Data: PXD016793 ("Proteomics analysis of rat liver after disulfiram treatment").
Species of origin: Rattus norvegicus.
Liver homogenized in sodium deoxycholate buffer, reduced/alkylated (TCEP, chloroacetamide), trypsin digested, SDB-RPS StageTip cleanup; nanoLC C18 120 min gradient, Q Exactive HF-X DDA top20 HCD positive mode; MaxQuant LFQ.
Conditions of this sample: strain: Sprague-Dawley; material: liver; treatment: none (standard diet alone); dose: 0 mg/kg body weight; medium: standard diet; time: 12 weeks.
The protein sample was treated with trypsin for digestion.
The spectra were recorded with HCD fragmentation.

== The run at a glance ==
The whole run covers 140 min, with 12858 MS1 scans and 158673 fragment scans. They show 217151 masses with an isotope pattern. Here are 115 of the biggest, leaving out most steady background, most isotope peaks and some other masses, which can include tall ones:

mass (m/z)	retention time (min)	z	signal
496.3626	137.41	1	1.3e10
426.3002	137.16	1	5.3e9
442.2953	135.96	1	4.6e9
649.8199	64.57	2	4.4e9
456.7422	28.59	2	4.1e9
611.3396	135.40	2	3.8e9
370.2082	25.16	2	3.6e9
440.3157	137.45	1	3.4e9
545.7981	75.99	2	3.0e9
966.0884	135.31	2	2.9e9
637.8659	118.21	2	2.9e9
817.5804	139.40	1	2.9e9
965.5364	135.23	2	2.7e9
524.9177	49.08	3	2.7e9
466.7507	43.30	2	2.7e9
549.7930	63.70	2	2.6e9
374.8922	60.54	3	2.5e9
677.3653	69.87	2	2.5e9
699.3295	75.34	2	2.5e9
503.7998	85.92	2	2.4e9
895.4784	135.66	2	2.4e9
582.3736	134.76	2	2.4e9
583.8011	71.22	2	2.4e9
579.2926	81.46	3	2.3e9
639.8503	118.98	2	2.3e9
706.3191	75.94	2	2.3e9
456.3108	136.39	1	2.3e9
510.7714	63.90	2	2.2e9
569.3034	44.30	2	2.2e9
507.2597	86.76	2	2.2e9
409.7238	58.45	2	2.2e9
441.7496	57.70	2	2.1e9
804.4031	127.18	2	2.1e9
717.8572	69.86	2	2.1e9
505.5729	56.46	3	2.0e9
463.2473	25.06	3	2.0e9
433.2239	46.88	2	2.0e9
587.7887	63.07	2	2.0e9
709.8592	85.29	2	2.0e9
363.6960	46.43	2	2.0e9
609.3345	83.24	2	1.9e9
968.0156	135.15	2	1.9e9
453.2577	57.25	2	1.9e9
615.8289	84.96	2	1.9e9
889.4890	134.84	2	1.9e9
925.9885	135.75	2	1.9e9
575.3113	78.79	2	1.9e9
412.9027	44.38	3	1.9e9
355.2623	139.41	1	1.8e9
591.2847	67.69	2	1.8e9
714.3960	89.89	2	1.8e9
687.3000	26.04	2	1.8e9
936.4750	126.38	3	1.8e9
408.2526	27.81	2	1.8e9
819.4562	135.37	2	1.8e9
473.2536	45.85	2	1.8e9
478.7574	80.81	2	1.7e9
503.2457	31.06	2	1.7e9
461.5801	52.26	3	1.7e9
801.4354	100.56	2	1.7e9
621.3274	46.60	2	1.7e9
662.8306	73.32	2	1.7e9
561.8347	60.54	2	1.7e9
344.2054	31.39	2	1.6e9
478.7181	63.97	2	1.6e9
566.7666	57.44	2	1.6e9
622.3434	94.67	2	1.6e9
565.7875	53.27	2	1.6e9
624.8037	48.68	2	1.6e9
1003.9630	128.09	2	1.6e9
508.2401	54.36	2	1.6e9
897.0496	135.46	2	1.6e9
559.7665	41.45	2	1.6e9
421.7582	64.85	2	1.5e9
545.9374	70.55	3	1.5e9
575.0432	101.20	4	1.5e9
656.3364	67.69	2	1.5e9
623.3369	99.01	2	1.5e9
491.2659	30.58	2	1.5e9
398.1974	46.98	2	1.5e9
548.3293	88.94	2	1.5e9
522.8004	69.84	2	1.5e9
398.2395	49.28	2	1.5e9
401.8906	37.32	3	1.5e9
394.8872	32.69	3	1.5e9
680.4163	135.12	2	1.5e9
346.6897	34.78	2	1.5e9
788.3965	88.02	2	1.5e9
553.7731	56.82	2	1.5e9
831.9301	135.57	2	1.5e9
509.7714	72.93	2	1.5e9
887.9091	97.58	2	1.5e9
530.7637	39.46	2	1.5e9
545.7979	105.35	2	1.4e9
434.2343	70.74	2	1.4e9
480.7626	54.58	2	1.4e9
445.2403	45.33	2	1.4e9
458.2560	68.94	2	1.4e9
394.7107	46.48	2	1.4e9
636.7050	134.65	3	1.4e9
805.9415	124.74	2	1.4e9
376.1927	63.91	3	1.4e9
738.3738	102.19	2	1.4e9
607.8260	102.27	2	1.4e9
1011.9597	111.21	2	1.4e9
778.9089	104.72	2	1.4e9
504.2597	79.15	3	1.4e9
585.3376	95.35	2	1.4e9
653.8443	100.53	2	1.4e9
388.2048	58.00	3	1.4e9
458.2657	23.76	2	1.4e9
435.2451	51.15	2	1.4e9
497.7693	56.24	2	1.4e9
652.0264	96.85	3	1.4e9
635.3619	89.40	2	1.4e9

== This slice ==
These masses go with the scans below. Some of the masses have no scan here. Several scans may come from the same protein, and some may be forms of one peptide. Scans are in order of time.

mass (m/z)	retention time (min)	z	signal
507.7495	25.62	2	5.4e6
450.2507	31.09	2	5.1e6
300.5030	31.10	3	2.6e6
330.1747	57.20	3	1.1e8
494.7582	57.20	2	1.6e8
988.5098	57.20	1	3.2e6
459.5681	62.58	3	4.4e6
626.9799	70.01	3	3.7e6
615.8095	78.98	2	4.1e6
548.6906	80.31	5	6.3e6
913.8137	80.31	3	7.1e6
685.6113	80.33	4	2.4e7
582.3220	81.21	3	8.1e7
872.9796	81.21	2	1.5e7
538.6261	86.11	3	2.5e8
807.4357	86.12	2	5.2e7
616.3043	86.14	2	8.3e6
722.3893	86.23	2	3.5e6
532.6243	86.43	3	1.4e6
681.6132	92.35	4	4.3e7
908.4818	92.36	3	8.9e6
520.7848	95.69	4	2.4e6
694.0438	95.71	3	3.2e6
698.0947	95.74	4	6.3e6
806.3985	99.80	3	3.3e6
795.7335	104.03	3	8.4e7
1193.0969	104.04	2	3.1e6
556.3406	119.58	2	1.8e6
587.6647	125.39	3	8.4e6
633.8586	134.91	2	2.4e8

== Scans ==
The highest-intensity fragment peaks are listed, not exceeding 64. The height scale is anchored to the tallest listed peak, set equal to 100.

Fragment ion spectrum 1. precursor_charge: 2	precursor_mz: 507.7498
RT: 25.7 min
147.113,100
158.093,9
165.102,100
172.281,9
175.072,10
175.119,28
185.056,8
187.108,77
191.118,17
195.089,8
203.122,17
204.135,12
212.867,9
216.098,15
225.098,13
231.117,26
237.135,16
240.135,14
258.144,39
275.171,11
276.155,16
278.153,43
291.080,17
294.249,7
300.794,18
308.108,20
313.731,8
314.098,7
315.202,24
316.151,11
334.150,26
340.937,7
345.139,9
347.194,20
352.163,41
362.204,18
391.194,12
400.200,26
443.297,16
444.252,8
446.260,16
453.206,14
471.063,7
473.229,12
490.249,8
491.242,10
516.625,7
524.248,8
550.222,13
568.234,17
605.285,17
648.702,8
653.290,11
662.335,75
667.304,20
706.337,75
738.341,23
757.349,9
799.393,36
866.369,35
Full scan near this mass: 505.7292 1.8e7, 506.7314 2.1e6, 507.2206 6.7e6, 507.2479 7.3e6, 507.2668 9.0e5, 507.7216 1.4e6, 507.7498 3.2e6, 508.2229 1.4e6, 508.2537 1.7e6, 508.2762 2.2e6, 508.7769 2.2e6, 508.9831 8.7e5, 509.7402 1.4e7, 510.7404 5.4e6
Candidate peptides:
- DVHSEVAEK at M+1 - 99%
Fragment assignments: 147.11 [y1], 187.11 [a2], 225.10 [HS internal], 237.14 [VH internal], 258.14 [y2-H2O], 276.16 [y2], 316.15 [SEV internal], 347.19 [y3], 352.16 [b3], 391.19 [y7-H2O 2+], 400.20 [y7 2+], 446.26 [y4], 453.21 [VHSE internal], 550.22 [b5-H2O], 568.23 [b5], 662.34 [y6], 667.30 [b6], 738.34 [b7], 799.39 [y7]

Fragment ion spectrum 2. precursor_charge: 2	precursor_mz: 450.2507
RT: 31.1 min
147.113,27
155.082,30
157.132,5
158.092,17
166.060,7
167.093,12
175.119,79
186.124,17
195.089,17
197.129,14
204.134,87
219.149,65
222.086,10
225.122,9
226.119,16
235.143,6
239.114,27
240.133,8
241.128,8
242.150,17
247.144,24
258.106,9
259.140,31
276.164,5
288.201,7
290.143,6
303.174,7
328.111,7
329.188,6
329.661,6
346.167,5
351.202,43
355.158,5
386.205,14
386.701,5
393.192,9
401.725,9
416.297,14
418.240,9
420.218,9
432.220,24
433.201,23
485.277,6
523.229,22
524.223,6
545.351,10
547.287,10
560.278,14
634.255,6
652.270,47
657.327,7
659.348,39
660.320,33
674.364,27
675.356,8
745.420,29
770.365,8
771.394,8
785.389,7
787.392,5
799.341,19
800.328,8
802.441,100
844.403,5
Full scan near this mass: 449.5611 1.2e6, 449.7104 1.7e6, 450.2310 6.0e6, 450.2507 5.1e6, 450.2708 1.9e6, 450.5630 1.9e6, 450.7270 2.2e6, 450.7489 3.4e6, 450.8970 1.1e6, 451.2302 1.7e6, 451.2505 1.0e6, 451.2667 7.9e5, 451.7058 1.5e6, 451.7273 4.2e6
Candidate peptides:
- PGAEELRK - 98%
Fragment assignments: 147.11 [y1], 155.08 [b2], 226.12 [b3], 258.11 [GAE internal], 355.16 [b4], 401.73 [y7 2+], 416.30 [y3], 745.42 [y6], 802.44 [y7]

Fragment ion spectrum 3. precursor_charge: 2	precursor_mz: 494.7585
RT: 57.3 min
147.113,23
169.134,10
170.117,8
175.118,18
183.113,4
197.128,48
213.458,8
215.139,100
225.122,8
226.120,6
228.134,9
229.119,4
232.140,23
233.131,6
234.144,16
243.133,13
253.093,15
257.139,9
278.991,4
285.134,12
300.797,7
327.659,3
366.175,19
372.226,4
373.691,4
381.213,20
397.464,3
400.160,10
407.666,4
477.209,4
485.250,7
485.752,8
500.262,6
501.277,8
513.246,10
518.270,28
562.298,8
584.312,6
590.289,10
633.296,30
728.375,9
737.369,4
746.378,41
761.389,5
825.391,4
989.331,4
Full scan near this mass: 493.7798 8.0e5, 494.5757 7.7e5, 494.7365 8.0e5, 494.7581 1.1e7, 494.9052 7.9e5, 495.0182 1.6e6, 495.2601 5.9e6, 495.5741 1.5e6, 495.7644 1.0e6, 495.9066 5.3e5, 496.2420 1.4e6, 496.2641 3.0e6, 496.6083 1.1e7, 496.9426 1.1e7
Candidate peptides:
- EILDHFSK - 99%
Fragment assignments: 147.11 [y1], 215.14 [a2], 225.12 [b2-H2O], 229.12 [LD internal], 234.14 [y2], 243.13 [b2], 253.09 [DH internal], 257.14 [HF-CO internal], 285.13 [HF internal], 366.18 [LDH internal], 373.69 [y6 2+], 381.21 [y3], 400.16 [DHF internal], 485.75 [parent-H2O 2+], 500.26 [y4-H2O], 513.25 [LDHF internal], 518.27 [y4], 590.29 [b5-H2O], 633.30 [y5], 728.38 [y6-H2O], 746.38 [y6]

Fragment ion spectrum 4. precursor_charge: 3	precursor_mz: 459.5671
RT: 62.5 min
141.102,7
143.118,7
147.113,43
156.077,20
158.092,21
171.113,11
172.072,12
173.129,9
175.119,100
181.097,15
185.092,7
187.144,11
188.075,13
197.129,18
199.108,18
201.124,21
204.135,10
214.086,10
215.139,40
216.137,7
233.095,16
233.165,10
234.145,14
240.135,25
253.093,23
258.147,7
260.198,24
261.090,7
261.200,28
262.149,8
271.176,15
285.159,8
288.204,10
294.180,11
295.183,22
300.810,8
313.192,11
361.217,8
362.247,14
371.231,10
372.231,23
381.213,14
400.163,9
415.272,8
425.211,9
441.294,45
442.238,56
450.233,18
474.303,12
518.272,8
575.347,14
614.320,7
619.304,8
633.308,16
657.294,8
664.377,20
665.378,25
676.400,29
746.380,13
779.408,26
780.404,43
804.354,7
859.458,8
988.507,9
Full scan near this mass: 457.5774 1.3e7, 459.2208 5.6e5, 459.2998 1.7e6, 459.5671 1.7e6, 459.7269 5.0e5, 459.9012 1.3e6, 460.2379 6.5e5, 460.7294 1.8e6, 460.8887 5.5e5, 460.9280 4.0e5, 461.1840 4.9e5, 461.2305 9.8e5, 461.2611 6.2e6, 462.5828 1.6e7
Relative to scan 3, the neutral mass is about 388.18 Da heavier. Shared peaks include that scan's y1, y2, y3, y4, y5 and y6.
Candidate peptides:
- MEKEILDHFSK - 90%
Fragment assignments: 147.11 [y1], 216.14 [y2-H2O], 233.10 [a2], 234.15 [y2], 261.09 [b2], 381.21 [y3], 518.27 [y4], 614.32 [y10-H2O 2+], 633.31 [y5], 746.38 [y6], 859.46 [y7], 988.51 [y8]

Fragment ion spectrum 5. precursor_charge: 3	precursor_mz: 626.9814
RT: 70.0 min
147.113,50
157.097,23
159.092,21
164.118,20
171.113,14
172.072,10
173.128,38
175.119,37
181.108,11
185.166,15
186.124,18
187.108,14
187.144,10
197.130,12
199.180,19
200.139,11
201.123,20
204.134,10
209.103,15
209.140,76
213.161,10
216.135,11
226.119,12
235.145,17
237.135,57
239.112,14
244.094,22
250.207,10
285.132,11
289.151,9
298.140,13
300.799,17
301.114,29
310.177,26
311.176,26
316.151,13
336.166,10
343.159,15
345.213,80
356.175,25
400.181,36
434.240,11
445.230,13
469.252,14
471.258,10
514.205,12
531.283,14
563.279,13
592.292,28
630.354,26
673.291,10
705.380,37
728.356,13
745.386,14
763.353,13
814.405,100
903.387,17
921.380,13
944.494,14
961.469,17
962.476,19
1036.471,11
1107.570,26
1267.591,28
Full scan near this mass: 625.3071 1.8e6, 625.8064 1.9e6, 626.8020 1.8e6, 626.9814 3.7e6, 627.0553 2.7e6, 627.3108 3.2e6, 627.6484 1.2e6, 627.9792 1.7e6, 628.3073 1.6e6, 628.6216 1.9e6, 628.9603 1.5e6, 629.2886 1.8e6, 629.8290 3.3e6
Candidate peptides:
- VGDQVIC[Carbamidomethyl]YEENKVPTK - 90%
Fragment assignments: 147.11 [y1], 157.10 [b2], 345.21 [y3], 400.18 [b4], 944.49 [y8], 1107.57 [y9], 1267.59 [y10]

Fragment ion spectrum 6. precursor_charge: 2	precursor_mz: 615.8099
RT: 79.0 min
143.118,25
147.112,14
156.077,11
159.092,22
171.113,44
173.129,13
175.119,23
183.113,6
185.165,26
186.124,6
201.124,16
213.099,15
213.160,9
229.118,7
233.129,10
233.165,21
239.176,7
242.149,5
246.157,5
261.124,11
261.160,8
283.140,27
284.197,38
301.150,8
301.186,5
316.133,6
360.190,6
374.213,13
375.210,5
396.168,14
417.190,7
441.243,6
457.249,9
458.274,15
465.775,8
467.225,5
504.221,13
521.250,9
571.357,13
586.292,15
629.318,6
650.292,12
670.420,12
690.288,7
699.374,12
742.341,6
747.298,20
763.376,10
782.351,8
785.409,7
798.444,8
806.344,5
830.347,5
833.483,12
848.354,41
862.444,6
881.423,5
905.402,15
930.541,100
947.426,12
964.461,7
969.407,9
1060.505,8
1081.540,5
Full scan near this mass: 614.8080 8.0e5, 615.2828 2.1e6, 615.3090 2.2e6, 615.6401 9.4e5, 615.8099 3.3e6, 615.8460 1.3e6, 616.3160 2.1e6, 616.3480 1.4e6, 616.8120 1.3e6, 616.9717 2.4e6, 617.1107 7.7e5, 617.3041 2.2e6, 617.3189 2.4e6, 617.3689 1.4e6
Candidate peptides:
- AVLVTGADSGFGH - 99%
Fragment assignments: 143.12 [a2], 156.08 [y1], 171.11 [b2], 213.10 [y2], 284.20 [b3], 417.19 [y4], 504.22 [y5], 690.29 [y7], 747.30 [y8], 830.35 [y9-H2O], 848.35 [y9], 947.43 [y10], 1060.51 [y11]

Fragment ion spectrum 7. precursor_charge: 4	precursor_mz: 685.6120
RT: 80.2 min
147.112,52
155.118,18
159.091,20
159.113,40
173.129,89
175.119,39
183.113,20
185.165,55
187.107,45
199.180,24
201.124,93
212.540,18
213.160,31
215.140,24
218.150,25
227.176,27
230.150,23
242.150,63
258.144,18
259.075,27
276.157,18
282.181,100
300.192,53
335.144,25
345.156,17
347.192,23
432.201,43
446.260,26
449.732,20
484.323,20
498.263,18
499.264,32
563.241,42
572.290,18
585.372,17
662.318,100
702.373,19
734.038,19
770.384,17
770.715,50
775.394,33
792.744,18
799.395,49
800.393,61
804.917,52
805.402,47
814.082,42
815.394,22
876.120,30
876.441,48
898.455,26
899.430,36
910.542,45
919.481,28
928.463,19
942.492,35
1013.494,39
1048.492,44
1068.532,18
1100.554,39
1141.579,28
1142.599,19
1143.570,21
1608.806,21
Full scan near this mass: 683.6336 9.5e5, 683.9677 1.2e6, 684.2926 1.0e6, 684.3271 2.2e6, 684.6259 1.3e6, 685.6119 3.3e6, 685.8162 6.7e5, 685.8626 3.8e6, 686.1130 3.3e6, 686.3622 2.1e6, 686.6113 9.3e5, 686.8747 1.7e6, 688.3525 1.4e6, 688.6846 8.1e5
Candidate peptides:
- LSVLQM[Oxidation]DVTKPEQIKDVHSEVAEK - 99%
Fragment assignments: 147.11 [y1], 173.13 [a2], 183.11 [b2-H2O], 201.12 [b2], 258.14 [y2-H2O], 276.16 [y2], 282.18 [b3-H2O], 300.19 [b3], 347.19 [y3], 446.26 [y4], 449.73 [y8 2+], 799.40 [y7], 804.92 [y14 2+], 814.08 [y21 3+], 876.12 [y23 3+], 898.46 [y8], 919.48 [y16 2+], 1013.49 [y9], 1141.58 [y10], 1608.81 [y14]

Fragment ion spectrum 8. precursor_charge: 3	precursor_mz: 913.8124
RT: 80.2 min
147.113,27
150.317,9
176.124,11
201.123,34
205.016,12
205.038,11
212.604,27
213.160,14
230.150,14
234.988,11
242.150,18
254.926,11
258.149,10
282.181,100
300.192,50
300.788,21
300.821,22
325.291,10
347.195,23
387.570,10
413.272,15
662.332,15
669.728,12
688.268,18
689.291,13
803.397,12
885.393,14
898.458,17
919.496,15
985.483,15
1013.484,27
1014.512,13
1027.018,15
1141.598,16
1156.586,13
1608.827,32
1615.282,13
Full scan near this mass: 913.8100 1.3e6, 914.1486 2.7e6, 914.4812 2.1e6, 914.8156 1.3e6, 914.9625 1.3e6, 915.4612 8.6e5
The same neutral mass as scan 7, at another charge and at about the same time. Shared peaks include that scan's b3, y1, y3, y8, y9, y10, y14 and y16 2+.
Candidate peptides:
- LSVLQM[Oxidation]DVTKPEQIKDVHSEVAEK - 99%
Fragment assignments: 147.11 [y1], 201.12 [b2], 213.16 [VL internal], 230.15 [TK internal], 242.15 [LQ internal], 258.15 [y2-H2O], 282.18 [b3-H2O], 300.19 [b3], 347.20 [y3], 413.27 [b4], 662.33 [y6], 803.40 [b7], 898.46 [y8], 919.50 [y16 2+], 985.48 [b9-H2O], 1013.48 [y9], 1141.60 [y10], 1608.83 [y14]

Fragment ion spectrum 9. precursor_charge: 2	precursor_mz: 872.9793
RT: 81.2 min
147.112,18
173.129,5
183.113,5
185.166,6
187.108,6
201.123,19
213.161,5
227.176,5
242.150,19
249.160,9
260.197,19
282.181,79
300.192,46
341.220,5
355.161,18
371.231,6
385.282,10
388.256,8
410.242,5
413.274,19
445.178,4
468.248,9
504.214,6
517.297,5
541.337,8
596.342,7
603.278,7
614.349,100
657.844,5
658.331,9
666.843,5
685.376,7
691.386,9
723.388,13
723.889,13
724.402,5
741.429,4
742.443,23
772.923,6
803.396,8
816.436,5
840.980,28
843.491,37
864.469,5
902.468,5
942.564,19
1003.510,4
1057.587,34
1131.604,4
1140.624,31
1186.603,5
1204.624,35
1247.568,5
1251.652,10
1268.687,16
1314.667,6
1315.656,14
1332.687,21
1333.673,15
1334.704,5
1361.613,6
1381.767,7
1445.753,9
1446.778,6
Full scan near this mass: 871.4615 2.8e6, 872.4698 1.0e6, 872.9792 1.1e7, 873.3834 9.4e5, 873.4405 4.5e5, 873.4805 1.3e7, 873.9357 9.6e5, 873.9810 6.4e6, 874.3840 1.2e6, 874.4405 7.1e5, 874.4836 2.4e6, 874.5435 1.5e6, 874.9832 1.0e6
Relative to scan 8, the neutral mass is about 994.47 Da lighter. The peaks in common include that scan's b2, b3, b4, b7 and y1. Shifted by that mass: scan 8's y14 to 614.35 (y5 here).
Candidate peptides:
- LSVLQM[Oxidation]DVTKPEQIK - 99%
Fragment assignments: 147.11 [y1], 173.13 [a2], 183.11 [b2-H2O], 185.17 [VL-CO internal], 187.11 [SV internal], 201.12 [b2], 213.16 [VL internal], 242.15 [LQ internal], 260.20 [y2], 282.18 [b3-H2O], 300.19 [b3], 341.22 [VLQ internal], 355.16 [PEQ internal], 371.23 [y3-NH3], 385.28 [a4], 388.26 [y3], 413.27 [b4], 468.25 [PEQI internal], 504.21 [LQM[Oxidation]D internal], 517.30 [y4], 541.34 [b5], 596.34 [y5-H2O], 614.35 [y5], 657.84 [y11-H2O 2+], 658.33 [y11-NH3 2+], 666.84 [y11 2+], 691.39 [y12-CH4SO 2+], 723.39 [y12 2+], 723.89 [y12 2+ 13C], 742.44 [y6], 772.92 [y13 2+], 803.40 [b7], 816.44 [y14 2+], 840.98 [parent-CH4SO 2+], 843.49 [y7], 864.47 [parent-NH3 2+], 902.47 [b8], 942.56 [y8], 1003.51 [b9], 1057.59 [y9], 1131.60 [b10], 1140.62 [y10-CH4SO], 1186.60 [y10-H2O], 1204.62 [y10], 1268.69 [y11-CH4SO], 1314.67 [y11-H2O], 1315.66 [y11-NH3], 1332.69 [y11], 1381.77 [y12-CH4SO], 1445.75 [y12]

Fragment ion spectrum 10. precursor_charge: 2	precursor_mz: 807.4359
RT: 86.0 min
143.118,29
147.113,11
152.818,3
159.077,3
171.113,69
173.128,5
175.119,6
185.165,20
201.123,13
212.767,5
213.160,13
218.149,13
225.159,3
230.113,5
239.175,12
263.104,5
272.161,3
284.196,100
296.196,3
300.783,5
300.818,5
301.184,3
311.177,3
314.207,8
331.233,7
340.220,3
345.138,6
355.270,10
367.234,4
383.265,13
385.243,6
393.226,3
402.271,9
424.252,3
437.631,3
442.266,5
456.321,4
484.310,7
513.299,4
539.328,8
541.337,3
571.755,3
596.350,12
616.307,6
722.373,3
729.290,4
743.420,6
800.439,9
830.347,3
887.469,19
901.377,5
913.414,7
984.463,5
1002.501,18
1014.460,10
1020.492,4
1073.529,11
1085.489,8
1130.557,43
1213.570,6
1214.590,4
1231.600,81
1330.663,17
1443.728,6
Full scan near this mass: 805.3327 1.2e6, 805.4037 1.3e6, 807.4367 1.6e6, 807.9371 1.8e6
Relative to scan 6, this peptide measures about 383.25 Da heavier. The peaks in common include that scan's b2 and b3. Moved by the same mass: that scan's y1 to 539.33 (y5 here), y2 to 596.35 (y6 here), y4 to 800.44 (y8 here), y5 to 887.47 (y9 here), y7 to 1073.53 (y11 here).
Candidate peptides:
- AVLVTGADSGFGHALAK - 99%
Fragment assignments: 143.12 [a2], 147.11 [y1], 159.08 [TG internal], 171.11 [b2], 185.17 [VL-CO internal], 201.12 [y2-NH3], 213.16 [VL internal], 218.15 [y2], 230.11 [TGA internal], 284.20 [b3], 314.21 [y3-NH3], 331.23 [y3], 345.14 [TGAD internal], 355.27 [a4], 383.27 [b4], 385.24 [y4-NH3], 393.23 [HALA internal], 402.27 [y4], 456.32 [a5], 484.31 [b5], 539.33 [y5], 541.34 [b6], 596.35 [y6], 616.31 [y13 2+], 722.37 [y15 2+], 743.42 [y7], 800.44 [y8], 887.47 [y9], 1002.50 [y10], 1073.53 [y11], 1130.56 [y12], 1214.59 [y13-NH3], 1231.60 [y13], 1330.66 [y14]

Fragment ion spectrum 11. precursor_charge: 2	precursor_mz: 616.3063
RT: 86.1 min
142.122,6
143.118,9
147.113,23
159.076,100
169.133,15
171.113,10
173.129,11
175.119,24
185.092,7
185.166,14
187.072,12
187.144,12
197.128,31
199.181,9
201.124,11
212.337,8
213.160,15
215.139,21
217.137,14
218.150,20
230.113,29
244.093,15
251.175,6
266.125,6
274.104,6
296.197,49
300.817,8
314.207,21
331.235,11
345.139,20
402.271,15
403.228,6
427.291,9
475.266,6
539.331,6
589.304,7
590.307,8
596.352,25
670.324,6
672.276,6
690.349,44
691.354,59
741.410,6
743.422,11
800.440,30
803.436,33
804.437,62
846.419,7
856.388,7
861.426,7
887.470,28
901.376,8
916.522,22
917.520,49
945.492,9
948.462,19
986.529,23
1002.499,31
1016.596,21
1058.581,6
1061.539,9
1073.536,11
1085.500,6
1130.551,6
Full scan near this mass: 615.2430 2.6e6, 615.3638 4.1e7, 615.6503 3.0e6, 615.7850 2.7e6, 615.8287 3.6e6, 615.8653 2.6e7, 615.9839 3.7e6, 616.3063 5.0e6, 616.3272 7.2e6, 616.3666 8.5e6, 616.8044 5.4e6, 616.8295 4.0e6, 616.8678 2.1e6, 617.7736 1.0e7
Compared with scan 10, this peptide measures about 382.26 Da lighter. The two peak together, so the shorter may have broken off the longer in the ion source. The peaks in common include that scan's y5, y6, y7, y8, y9, y10, y11 and y12. Moved by the same mass: scan 10's b6 to 159.08 (b2 here).
Candidate peptides:
- TGADSGFGHALAK - 99%
Fragment assignments: 147.11 [y1], 159.08 [b2], 201.12 [y2-NH3], 218.15 [y2], 230.11 [b3], 244.09 [GAD internal], 266.13 [GHA internal], 274.10 [ADS internal], 314.21 [y3-NH3], 331.24 [y3], 345.14 [b4], 402.27 [y4], 539.33 [y5], 596.35 [y6], 743.42 [y7], 800.44 [y8], 887.47 [y9], 901.38 [b10], 1002.50 [y10], 1073.54 [y11], 1085.50 [b12], 1130.55 [y12]

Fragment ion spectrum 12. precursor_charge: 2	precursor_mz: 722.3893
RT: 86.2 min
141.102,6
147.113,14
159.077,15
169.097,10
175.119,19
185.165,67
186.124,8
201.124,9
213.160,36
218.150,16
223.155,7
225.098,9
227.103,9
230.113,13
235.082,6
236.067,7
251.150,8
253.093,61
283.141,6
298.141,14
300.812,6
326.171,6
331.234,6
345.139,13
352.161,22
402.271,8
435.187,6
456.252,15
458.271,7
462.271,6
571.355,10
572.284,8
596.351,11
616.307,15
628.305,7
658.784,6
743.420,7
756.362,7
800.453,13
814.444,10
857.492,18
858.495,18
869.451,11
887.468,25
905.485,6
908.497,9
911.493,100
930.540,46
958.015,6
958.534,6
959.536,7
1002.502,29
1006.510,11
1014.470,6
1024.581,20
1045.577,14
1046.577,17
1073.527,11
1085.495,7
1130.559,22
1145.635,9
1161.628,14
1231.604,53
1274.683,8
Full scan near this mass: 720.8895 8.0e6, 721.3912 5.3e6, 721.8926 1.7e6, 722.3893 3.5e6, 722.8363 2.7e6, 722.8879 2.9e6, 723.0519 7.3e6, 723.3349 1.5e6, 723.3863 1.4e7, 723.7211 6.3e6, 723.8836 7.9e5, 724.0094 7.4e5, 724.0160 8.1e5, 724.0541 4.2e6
Against scan 10, the neutral mass is about 170.09 Da lighter. Recurring here: scan 10's y4, y6, y7, y9, y10, y12, y13 and y13 2+.
Candidate peptides:
- LVTGADSGFGHALAK - 90%
Fragment assignments: 147.11 [y1], 185.17 [a2], 201.12 [y2-NH3], 213.16 [b2], 218.15 [y2], 230.11 [TGA internal], 331.23 [y3], 345.14 [TGAD internal], 402.27 [y4], 596.35 [y6], 616.31 [y13 2+], 743.42 [y7], 887.47 [y9], 1002.50 [y10], 1130.56 [y12], 1231.60 [y13]

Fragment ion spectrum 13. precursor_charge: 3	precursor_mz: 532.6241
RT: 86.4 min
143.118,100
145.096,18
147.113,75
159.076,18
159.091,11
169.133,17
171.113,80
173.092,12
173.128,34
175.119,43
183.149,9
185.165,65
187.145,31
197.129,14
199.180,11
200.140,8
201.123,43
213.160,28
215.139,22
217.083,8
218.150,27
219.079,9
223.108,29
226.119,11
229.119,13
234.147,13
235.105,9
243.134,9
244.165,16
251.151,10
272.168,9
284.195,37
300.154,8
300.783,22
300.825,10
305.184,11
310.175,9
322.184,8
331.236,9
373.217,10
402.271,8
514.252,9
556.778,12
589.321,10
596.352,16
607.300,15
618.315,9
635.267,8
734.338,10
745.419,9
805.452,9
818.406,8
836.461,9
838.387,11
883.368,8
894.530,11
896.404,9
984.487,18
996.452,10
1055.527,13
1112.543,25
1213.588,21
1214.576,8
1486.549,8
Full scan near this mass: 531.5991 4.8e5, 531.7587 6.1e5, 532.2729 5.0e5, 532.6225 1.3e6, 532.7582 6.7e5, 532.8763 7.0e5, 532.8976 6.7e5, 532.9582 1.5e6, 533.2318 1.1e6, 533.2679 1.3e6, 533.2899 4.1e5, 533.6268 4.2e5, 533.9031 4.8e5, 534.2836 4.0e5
Against scan 10, the neutral mass is about 18.01 Da lighter. Shared peaks include that scan's b2, b3, y1, y2, y3, y4 and y6. Shifted by that mass, divided by the ion's charge: that scan's y10 to 984.49, y11 to 1055.53, y12 to 1112.54, y13 to 1213.59, y13 2+ to 607.30.
Candidate peptides:
- AVLVTGAD[Dehydrated]SGFGHALAK - 70%
- AVLVTGADS[Dehydrated]GFGHALAK - 20%
Localization is not certain.
Fragment assignments, taking the likeliest candidate: 143.12 [a2], 147.11 [y1], 159.08 [TG internal], 171.11 [b2], 185.17 [VL-CO internal], 200.14 [y2-H2O], 201.12 [y2-NH3], 213.16 [VL internal], 218.15 [y2], 284.20 [b3], 322.18 [HAL internal], 331.24 [y3], 402.27 [y4], 556.78 [y12 2+], 596.35 [y6], 607.30 [y13 2+], 984.49 [y10], 1055.53 [y11], 1112.54 [y12], 1213.59 [y13]

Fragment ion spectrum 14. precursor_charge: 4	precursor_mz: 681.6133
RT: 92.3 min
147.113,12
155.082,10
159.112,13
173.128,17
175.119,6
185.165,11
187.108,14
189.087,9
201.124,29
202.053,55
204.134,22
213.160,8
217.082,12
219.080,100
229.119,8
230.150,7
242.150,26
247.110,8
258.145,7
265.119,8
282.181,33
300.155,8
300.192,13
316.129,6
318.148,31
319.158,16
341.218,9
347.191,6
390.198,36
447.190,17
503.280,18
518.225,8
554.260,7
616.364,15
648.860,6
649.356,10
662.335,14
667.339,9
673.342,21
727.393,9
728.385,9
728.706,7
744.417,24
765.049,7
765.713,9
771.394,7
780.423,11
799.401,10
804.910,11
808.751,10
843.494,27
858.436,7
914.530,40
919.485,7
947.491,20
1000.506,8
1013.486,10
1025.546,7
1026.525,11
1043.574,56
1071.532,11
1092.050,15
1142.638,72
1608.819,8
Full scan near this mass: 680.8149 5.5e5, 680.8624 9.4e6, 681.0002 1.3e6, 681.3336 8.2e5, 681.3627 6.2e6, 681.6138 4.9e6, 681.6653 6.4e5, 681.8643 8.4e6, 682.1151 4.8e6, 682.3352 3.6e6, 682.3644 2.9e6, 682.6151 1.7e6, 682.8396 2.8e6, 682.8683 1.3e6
Relative to scan 8, this peptide measures about 15.99 Da lighter. The peaks in common include that scan's b2, b3, y1, y3, y6, y9, y14 and y16 2+.
Candidate peptides:
- LSVLQMDVTKPEQIKDVHSEVAEK - 99%
Fragment assignments: 147.11 [y1], 173.13 [a2], 201.12 [b2], 258.15 [y2-H2O], 282.18 [b3-H2O], 300.16 [y8 3+], 300.19 [b3], 341.22 [VLQ internal], 347.19 [y3], 662.34 [y6], 799.40 [y7], 804.91 [y14 2+], 808.75 [y21 3+], 919.49 [y16 2+], 1013.49 [y9], 1026.53 [y18 2+], 1092.05 [y19 2+], 1608.82 [y14]
Probable second peptide in the scan: AM[Oxidation]VEAVQLIADGK, charge 2, m/z 680.86; its peaks: 204.13 [y2], 219.08 [b2], 318.15 [b3], 319.16 [y3], 390.20 [y4], 447.19 [b4], 503.28 [y5], 518.23 [b5], 616.36 [y6], 843.49 [y8], 858.44 [b8], 914.53 [y9], 1043.57 [y10], 1142.64 [y11]

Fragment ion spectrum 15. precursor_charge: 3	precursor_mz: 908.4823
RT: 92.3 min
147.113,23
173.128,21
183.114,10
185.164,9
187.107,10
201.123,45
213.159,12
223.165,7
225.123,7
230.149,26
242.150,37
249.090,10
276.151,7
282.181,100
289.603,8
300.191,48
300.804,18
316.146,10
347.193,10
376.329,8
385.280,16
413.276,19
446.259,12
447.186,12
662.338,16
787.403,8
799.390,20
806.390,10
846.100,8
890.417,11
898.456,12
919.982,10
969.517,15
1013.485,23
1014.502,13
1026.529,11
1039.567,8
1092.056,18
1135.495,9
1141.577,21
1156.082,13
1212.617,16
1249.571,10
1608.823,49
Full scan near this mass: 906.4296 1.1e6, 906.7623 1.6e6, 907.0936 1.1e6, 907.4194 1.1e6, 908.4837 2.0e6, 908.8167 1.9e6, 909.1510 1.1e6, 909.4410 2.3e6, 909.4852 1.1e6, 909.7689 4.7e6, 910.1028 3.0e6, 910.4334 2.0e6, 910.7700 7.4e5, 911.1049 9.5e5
The same neutral mass as scan 14, at another charge and at about the same time. Recurring here: scan 14's y1, y3, y6, y7, y9, y14, y18 2+ and y19 2+.
Candidate peptides:
- LSVLQMDVTKPEQIKDVHSEVAEK - 99%
Fragment assignments: 147.11 [y1], 173.13 [a2], 183.11 [b2-H2O], 185.16 [VL-CO internal], 187.11 [SV internal], 201.12 [b2], 213.16 [VL internal], 230.15 [TK internal], 242.15 [LQ internal], 276.15 [y2], 282.18 [b3-H2O], 300.19 [b3], 347.19 [y3], 385.28 [a4], 413.28 [b4], 446.26 [y4], 662.34 [y6], 787.40 [b7], 799.39 [y7], 898.46 [y8], 969.52 [b9-H2O], 1013.49 [y9], 1026.53 [y18 2+], 1092.06 [y19 2+], 1141.58 [y10], 1156.08 [y20 2+], 1212.62 [y21 2+], 1608.82 [y14]

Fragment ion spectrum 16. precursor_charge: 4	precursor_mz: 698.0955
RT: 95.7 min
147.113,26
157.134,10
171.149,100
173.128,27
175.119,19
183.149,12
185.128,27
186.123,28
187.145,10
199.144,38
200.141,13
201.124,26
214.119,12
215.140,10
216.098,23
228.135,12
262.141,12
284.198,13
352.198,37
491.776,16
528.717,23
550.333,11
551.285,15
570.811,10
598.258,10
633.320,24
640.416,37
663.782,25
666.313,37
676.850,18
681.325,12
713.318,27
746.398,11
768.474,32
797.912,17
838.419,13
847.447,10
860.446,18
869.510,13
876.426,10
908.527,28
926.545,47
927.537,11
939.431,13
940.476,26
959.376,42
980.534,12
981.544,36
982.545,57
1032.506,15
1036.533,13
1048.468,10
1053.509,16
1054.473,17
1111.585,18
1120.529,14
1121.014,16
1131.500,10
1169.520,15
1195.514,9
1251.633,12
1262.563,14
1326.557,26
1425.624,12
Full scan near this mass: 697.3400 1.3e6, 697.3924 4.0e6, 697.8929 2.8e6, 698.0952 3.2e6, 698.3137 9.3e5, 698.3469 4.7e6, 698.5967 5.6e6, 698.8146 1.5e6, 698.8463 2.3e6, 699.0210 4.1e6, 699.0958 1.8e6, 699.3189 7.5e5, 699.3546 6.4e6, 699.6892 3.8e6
Candidate peptides:
- VVTIHPGGFQTNIVGSQDSWDKM[Oxidation]EK - 90%
Fragment assignments: 147.11 [y1], 171.15 [a2], 199.14 [b2], 352.20 [TIH internal], 550.33 [b5], 551.29 [y4], 663.78 [y11 2+], 666.31 [y5], 713.32 [y12 2+], 939.43 [y7], 1053.51 [b20-H2O 2+], 1120.53 [y20 2+], 1251.63 [b12], 1262.56 [y11-CH4SO], 1326.56 [y11], 1425.62 [y12]
Probable second peptide in the scan: ISM[Oxidation]SHEEEPLGTAGPLALAR, charge 3, m/z 699.02; its peaks: 175.12 [y1], 201.12 [b2], 640.42 [y6], 768.47 [y8], 926.55 [y10], 959.38 [b8]

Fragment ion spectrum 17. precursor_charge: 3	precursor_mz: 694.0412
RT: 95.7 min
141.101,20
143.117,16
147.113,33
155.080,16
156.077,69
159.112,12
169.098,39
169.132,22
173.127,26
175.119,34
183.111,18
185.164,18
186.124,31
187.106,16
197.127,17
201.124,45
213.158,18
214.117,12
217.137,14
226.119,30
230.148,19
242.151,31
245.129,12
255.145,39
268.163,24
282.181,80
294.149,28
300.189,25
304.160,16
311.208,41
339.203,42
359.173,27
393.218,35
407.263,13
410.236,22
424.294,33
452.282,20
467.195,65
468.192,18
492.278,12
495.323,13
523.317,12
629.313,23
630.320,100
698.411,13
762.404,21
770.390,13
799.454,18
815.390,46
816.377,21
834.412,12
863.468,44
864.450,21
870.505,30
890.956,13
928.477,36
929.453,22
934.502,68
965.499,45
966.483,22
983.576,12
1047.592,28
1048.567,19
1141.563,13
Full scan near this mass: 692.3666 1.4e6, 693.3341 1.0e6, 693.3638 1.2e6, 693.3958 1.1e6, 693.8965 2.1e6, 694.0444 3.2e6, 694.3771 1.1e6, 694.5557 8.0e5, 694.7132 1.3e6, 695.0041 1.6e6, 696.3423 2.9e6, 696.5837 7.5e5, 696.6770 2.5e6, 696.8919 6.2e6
Compared with scan 14, the neutral mass is about 643.32 Da lighter. Shared peaks include scan 14's b2 and b3. Moved by the same mass, divided by the ion's charge: scan 14's y7 to 156.08 (y1 here), y14 to 965.50 (y8 here), y19 2+ to 770.39 (y13 2+ here).
Candidate peptides:
- LSVLQMDVTKPEQIKDVH - 90%
Fragment assignments: 156.08 [y1], 173.13 [a2], 183.11 [b2-H2O], 201.12 [b2], 255.15 [y2], 282.18 [b3-H2O], 300.19 [b3], 523.32 [b5-H2O], 770.39 [y13 2+], 834.41 [y14 2+], 890.96 [y15 2+], 965.50 [y8]

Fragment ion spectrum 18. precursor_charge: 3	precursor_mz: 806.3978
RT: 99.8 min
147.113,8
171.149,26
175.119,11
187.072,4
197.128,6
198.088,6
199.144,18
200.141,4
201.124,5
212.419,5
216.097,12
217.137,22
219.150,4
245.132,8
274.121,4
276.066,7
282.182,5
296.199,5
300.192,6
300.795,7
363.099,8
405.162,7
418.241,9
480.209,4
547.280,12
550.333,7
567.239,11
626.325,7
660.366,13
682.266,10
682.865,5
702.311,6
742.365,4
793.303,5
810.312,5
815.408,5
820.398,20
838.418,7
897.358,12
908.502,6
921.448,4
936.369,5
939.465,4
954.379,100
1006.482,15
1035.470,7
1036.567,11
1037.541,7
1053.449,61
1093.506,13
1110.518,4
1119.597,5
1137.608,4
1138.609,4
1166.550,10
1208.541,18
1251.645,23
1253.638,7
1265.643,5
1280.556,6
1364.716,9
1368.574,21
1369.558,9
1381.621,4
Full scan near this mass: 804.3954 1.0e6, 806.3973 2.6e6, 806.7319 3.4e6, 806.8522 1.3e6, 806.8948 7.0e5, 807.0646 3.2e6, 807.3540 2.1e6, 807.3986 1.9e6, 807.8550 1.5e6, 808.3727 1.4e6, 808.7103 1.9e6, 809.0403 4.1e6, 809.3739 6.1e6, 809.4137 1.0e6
Relative to scan 16, the neutral mass is about 372.18 Da lighter. Recurring here: scan 16's b2, b5, b12 and y1. Shifted by that mass: that scan's y7 to 567.24 (y4 here), y11 to 954.38 (y8 here), y12 to 1053.45 (y9 here).
Candidate peptides:
- VVTIHPGGFQTNIVGSQDSW[Dioxidation]DK - 90%
Fragment assignments: 147.11 [y1], 171.15 [a2], 198.09 [TN-H2O internal], 199.14 [b2], 201.12 [VT internal], 216.10 [TN internal], 282.18 [b3-H2O], 300.19 [b3], 480.21 [y3], 550.33 [b5], 567.24 [y4], 626.33 [b12 2+], 682.27 [y5], 682.87 [b13 2+], 793.30 [y6-NH3], 897.36 [y7], 908.50 [b9], 936.37 [y8-H2O], 954.38 [y8], 1036.57 [b10], 1053.45 [y9], 1119.60 [b11-H2O], 1137.61 [b11], 1138.61 [b11 13C], 1251.65 [b12], 1364.72 [b13], 1381.62 [y12]

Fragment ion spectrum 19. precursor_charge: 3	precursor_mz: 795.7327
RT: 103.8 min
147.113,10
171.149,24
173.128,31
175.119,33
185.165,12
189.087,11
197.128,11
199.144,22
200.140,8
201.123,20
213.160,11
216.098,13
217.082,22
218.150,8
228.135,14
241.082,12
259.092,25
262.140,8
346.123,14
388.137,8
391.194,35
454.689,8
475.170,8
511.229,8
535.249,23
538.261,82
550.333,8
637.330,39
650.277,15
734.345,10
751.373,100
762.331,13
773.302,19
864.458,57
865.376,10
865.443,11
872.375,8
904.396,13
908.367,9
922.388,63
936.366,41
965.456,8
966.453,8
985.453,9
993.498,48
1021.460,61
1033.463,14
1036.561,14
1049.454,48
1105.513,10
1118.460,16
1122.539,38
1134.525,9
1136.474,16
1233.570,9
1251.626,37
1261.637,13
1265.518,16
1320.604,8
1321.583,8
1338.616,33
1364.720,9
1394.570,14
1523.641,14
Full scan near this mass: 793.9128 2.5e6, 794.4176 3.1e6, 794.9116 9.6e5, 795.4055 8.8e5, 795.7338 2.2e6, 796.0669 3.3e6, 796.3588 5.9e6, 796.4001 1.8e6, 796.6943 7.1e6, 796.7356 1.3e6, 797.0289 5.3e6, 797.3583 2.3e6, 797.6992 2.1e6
Relative to scan 18, the neutral mass is about 32.00 Da lighter. The peaks in common include scan 18's b2, b5, b10, b12, b13 and y1. Moved by the same mass: that scan's y4 to 535.25, y5 to 650.28, y7 to 865.38, y8 to 922.39, y9 to 1021.46.
Candidate peptides:
- VVTIHPGGFQTNIVGSQDSWDK - 99%
Fragment assignments: 147.11 [y1], 171.15 [a2], 199.14 [b2], 216.10 [y3-NH3 2+], 262.14 [y2], 511.23 [y9 2+], 535.25 [y4], 550.33 [b5], 650.28 [y5], 865.38 [y7], 904.40 [y8-H2O], 922.39 [y8], 1021.46 [y9], 1036.56 [b10], 1134.53 [y10], 1251.63 [b12], 1364.72 [b13]
Probable second peptide in the scan: TVM[Oxidation]AHGC[Carbamidomethyl]YLSEEELNVFSER, charge 3, m/z 796.36; its peaks: 175.12 [y1], 201.12 [b2], 391.19 [y3], 538.26 [y4], 637.33 [y5], 751.37 [y6], 773.30 [b7], 864.46 [y7], 936.37 [b8], 993.50 [y8], 1049.45 [b9], 1122.54 [y9], 1265.52 [b11], 1338.62 [y11], 1394.57 [b12]

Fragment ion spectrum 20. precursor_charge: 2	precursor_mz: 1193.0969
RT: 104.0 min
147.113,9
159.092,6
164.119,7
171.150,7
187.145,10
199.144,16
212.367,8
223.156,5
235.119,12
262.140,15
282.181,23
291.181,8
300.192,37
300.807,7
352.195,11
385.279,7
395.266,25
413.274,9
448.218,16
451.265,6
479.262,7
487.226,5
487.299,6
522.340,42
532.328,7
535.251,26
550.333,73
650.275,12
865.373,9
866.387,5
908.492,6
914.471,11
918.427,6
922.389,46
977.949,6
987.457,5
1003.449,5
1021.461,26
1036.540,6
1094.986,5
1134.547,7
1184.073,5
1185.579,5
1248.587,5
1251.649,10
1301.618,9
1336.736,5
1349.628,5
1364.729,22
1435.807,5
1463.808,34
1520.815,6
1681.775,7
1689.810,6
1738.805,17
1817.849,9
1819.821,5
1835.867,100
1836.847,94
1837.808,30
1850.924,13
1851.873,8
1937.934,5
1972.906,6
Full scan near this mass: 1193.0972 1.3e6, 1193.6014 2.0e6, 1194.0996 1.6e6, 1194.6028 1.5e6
The same neutral mass as scan 19, in a different charge state and at about the same time. Shared peaks include scan 19's y1, y2, y4, y5, y7, y8, y9 and y10.
Candidate peptides:
- VVTIHPGGFQTNIVGSQDSWDK - 99%
Fragment assignments: 147.11 [y1], 159.09 [imm W], 171.15 [a2], 199.14 [b2], 235.12 [HP internal], 262.14 [y2], 282.18 [b3-H2O], 300.19 [b3], 352.20 [TIH internal], 385.28 [a4], 395.27 [b4-H2O], 413.27 [b4], 448.22 [y3], 451.27 [VTIH internal], 487.23 [PGGFQ internal], 522.34 [a5], 532.33 [b5-H2O], 535.25 [y4], 550.33 [b5], 650.28 [y5], 865.37 [y7], 908.49 [b9], 918.43 [y17 2+], 922.39 [y8], 977.95 [y18-H2O 2+], 1003.45 [y9-H2O], 1021.46 [y9], 1036.54 [b10], 1134.55 [y10], 1184.07 [parent-H2O 2+], 1248.59 [y11], 1251.65 [b12], 1336.74 [a13], 1349.63 [y12], 1364.73 [b13], 1435.81 [a14], 1463.81 [b14], 1520.82 [b15], 1681.78 [y15], 1738.81 [y16], 1817.85 [y17-H2O], 1835.87 [y17], 1850.92 [b18], 1937.93 [b19], 1972.91 [y18]

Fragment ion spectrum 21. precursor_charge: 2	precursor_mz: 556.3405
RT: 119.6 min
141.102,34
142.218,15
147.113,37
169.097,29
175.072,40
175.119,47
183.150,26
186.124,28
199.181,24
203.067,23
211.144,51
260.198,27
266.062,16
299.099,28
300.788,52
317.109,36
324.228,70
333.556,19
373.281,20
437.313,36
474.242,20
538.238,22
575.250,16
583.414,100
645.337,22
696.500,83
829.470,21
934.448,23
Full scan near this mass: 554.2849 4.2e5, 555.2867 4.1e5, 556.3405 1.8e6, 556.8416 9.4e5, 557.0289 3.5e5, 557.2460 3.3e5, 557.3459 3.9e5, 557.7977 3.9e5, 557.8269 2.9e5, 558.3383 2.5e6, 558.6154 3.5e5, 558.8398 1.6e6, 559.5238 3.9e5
Candidate peptides:
- DSNVLPIIIK - 99%
Fragment assignments: 147.11 [y1], 175.07 [a2], 183.15 [LP-CO internal], 203.07 [b2], 211.14 [LP internal], 260.20 [y2], 299.10 [b3-H2O], 317.11 [b3], 324.23 [LPI internal], 373.28 [y3], 437.31 [LPII internal], 583.41 [y5], 696.50 [y6]

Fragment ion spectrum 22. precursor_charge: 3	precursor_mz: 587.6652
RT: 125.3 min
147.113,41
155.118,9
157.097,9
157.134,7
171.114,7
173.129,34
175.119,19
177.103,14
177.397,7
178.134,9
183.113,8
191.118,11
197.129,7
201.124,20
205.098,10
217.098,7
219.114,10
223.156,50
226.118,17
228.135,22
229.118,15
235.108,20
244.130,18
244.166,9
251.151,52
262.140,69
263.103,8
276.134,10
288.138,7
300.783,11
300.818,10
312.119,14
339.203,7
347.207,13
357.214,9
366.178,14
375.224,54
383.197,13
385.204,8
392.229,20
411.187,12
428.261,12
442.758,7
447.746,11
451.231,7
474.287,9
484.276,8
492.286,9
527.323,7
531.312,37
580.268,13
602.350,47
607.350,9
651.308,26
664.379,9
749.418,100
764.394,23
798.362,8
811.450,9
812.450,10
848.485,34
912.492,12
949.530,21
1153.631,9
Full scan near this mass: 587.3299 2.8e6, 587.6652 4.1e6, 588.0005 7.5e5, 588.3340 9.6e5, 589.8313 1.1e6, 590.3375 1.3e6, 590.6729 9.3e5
Candidate peptides:
- HLDKLGFTVFAGVLDK at M+1 - 99%
Fragment assignments: 147.11 [y1], 157.10 [GV internal], 171.11 [LG internal], 173.13 [TV-CO internal], 177.10 [GF-CO internal], 183.11 [TV-H2O internal], 191.12 [FA-CO internal], 201.12 [TV internal], 205.10 [GF internal], 219.11 [FA internal], 223.16 [a2], 228.14 [AGV internal], 229.12 [LD internal], 244.13 [y2-H2O], 251.15 [b2], 262.14 [y2], 276.13 [FAG internal], 357.21 [y3-H2O], 366.18 [b3], 375.22 [y3], 447.75 [b8-H2O 2+], 474.29 [y4], 531.31 [y5], 602.35 [y6], 607.35 [b5], 664.38 [b6], 749.42 [y7], 811.45 [b7], 812.45 [b7 13C], 848.49 [y8], 912.49 [b8], 949.53 [y9], 1153.63 [y11]

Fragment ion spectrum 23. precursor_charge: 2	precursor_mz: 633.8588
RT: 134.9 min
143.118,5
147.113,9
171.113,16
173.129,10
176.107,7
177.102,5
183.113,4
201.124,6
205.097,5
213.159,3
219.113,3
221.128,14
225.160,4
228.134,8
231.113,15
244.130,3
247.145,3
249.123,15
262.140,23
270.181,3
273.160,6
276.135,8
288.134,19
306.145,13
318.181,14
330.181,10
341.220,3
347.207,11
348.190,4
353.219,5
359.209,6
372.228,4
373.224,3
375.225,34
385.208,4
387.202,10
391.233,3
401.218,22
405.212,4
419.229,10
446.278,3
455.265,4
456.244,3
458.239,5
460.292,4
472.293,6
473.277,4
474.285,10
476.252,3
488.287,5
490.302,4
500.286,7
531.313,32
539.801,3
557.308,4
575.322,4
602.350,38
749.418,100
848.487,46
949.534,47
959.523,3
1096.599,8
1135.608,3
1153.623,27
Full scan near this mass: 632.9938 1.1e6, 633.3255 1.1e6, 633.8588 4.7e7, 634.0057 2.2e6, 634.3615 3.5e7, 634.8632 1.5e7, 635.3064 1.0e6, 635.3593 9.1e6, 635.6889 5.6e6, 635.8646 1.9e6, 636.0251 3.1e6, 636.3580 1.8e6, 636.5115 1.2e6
Candidate peptides:
- LGFTVFAGVLDK - 99%
Fragment assignments: 143.12 [a2], 147.11 [y1], 171.11 [b2], 173.13 [TV-CO internal], 177.10 [GF-CO internal], 183.11 [TV-H2O internal], 201.12 [TV internal], 205.10 [GF internal], 213.16 [VL internal], 219.11 [FA internal], 221.13 [FT-CO internal], 228.13 [AGV internal], 231.11 [FT-H2O internal], 244.13 [y2-H2O], 247.15 [VF internal], 249.12 [FT internal], 262.14 [y2], 270.18 [GVL internal], 276.14 [FAG internal], 288.13 [GFT-H2O internal], 306.15 [GFT internal], 318.18 [b3], 330.18 [FTV-H2O internal], 341.22 [AGVL internal], 348.19 [FTV internal], 375.23 [y3], 385.21 [GVLD internal], 391.23 [a4], 401.22 [b4-H2O], 405.21 [GFTV internal], 419.23 [b4], 500.29 [b5-H2O], 531.31 [y5], 539.80 [y10-H2O 2+], 602.35 [y6], 749.42 [y7], 848.49 [y8], 949.53 [y9], 1096.60 [y10], 1135.61 [y11-H2O], 1153.62 [y11]

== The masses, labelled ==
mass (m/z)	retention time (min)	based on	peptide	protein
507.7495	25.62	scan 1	DVHSEVAEK at M+1	Hsd17b2
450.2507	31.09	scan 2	PGAEELRK	Hsd17b2
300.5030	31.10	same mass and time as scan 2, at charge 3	PGAEELRK	Hsd17b2
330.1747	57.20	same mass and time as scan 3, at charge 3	EILDHFSK	Hsd17b2
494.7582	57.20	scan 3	EILDHFSK	Hsd17b2
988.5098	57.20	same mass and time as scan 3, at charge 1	EILDHFSK	Hsd17b2
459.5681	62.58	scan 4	MEKEILDHFSK	Hsd17b2
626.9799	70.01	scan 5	VGDQVIC[Carbamidomethyl]YEENKVPTK	Mtif2
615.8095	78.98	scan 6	AVLVTGADSGFGH	Hsd17b2
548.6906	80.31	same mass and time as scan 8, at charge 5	LSVLQM[Oxidation]DVTKPEQIKDVHSEVAEK	Hsd17b2
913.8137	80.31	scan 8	LSVLQM[Oxidation]DVTKPEQIKDVHSEVAEK	Hsd17b2
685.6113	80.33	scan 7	LSVLQM[Oxidation]DVTKPEQIKDVHSEVAEK	Hsd17b2
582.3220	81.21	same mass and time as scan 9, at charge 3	LSVLQM[Oxidation]DVTKPEQIK	Hsd17b2
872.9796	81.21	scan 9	LSVLQM[Oxidation]DVTKPEQIK	Hsd17b2
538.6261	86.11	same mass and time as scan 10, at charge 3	AVLVTGADSGFGHALAK	Hsd17b2
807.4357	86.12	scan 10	AVLVTGADSGFGHALAK	Hsd17b2
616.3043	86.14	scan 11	TGADSGFGHALAK	Hsd17b2
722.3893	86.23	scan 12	LVTGADSGFGHALAK	Hsd17b2
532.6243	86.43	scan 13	AVLVTGAD[Dehydrated]SGFGHALAK (site uncertain)	Hsd17b2
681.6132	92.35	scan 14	LSVLQMDVTKPEQIKDVHSEVAEK	Hsd17b2
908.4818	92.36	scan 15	LSVLQMDVTKPEQIKDVHSEVAEK	Hsd17b2
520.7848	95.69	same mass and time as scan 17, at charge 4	LSVLQMDVTKPEQIKDVH	Hsd17b2
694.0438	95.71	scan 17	LSVLQMDVTKPEQIKDVH	Hsd17b2
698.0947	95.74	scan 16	VVTIHPGGFQTNIVGSQDSWDKM[Oxidation]EK	Hsd17b2
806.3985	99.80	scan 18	VVTIHPGGFQTNIVGSQDSW[Dioxidation]DK	Hsd17b2
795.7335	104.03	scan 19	VVTIHPGGFQTNIVGSQDSWDK	Hsd17b2
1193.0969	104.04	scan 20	VVTIHPGGFQTNIVGSQDSWDK	Hsd17b2
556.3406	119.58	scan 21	DSNVLPIIIK	Mtif2
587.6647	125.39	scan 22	HLDKLGFTVFAGVLDK at M+1	Hsd17b2
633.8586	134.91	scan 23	LGFTVFAGVLDK	Hsd17b2

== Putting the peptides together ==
- Scans 1, 2, 3, 4, 6, 7, 8, 9, 10, 11, 12, 13, 14, 15, 16, 17, 18, 19, 20, 22 and 23: 15 peptides of Estradiol 17-beta-dehydrogenase 2 (Hsd17b2, Q62730). These scans cover residues 85-117, 120-127, 133-156 and 258-290 of its 381 residues.
- Scans 5 and 21: 2 peptides of Translation initiation factor IF-2, mitochondrial (Mtif2, A0ABZ3NN93). These scans cover residues 515-524 and 708-723 of its 730 residues.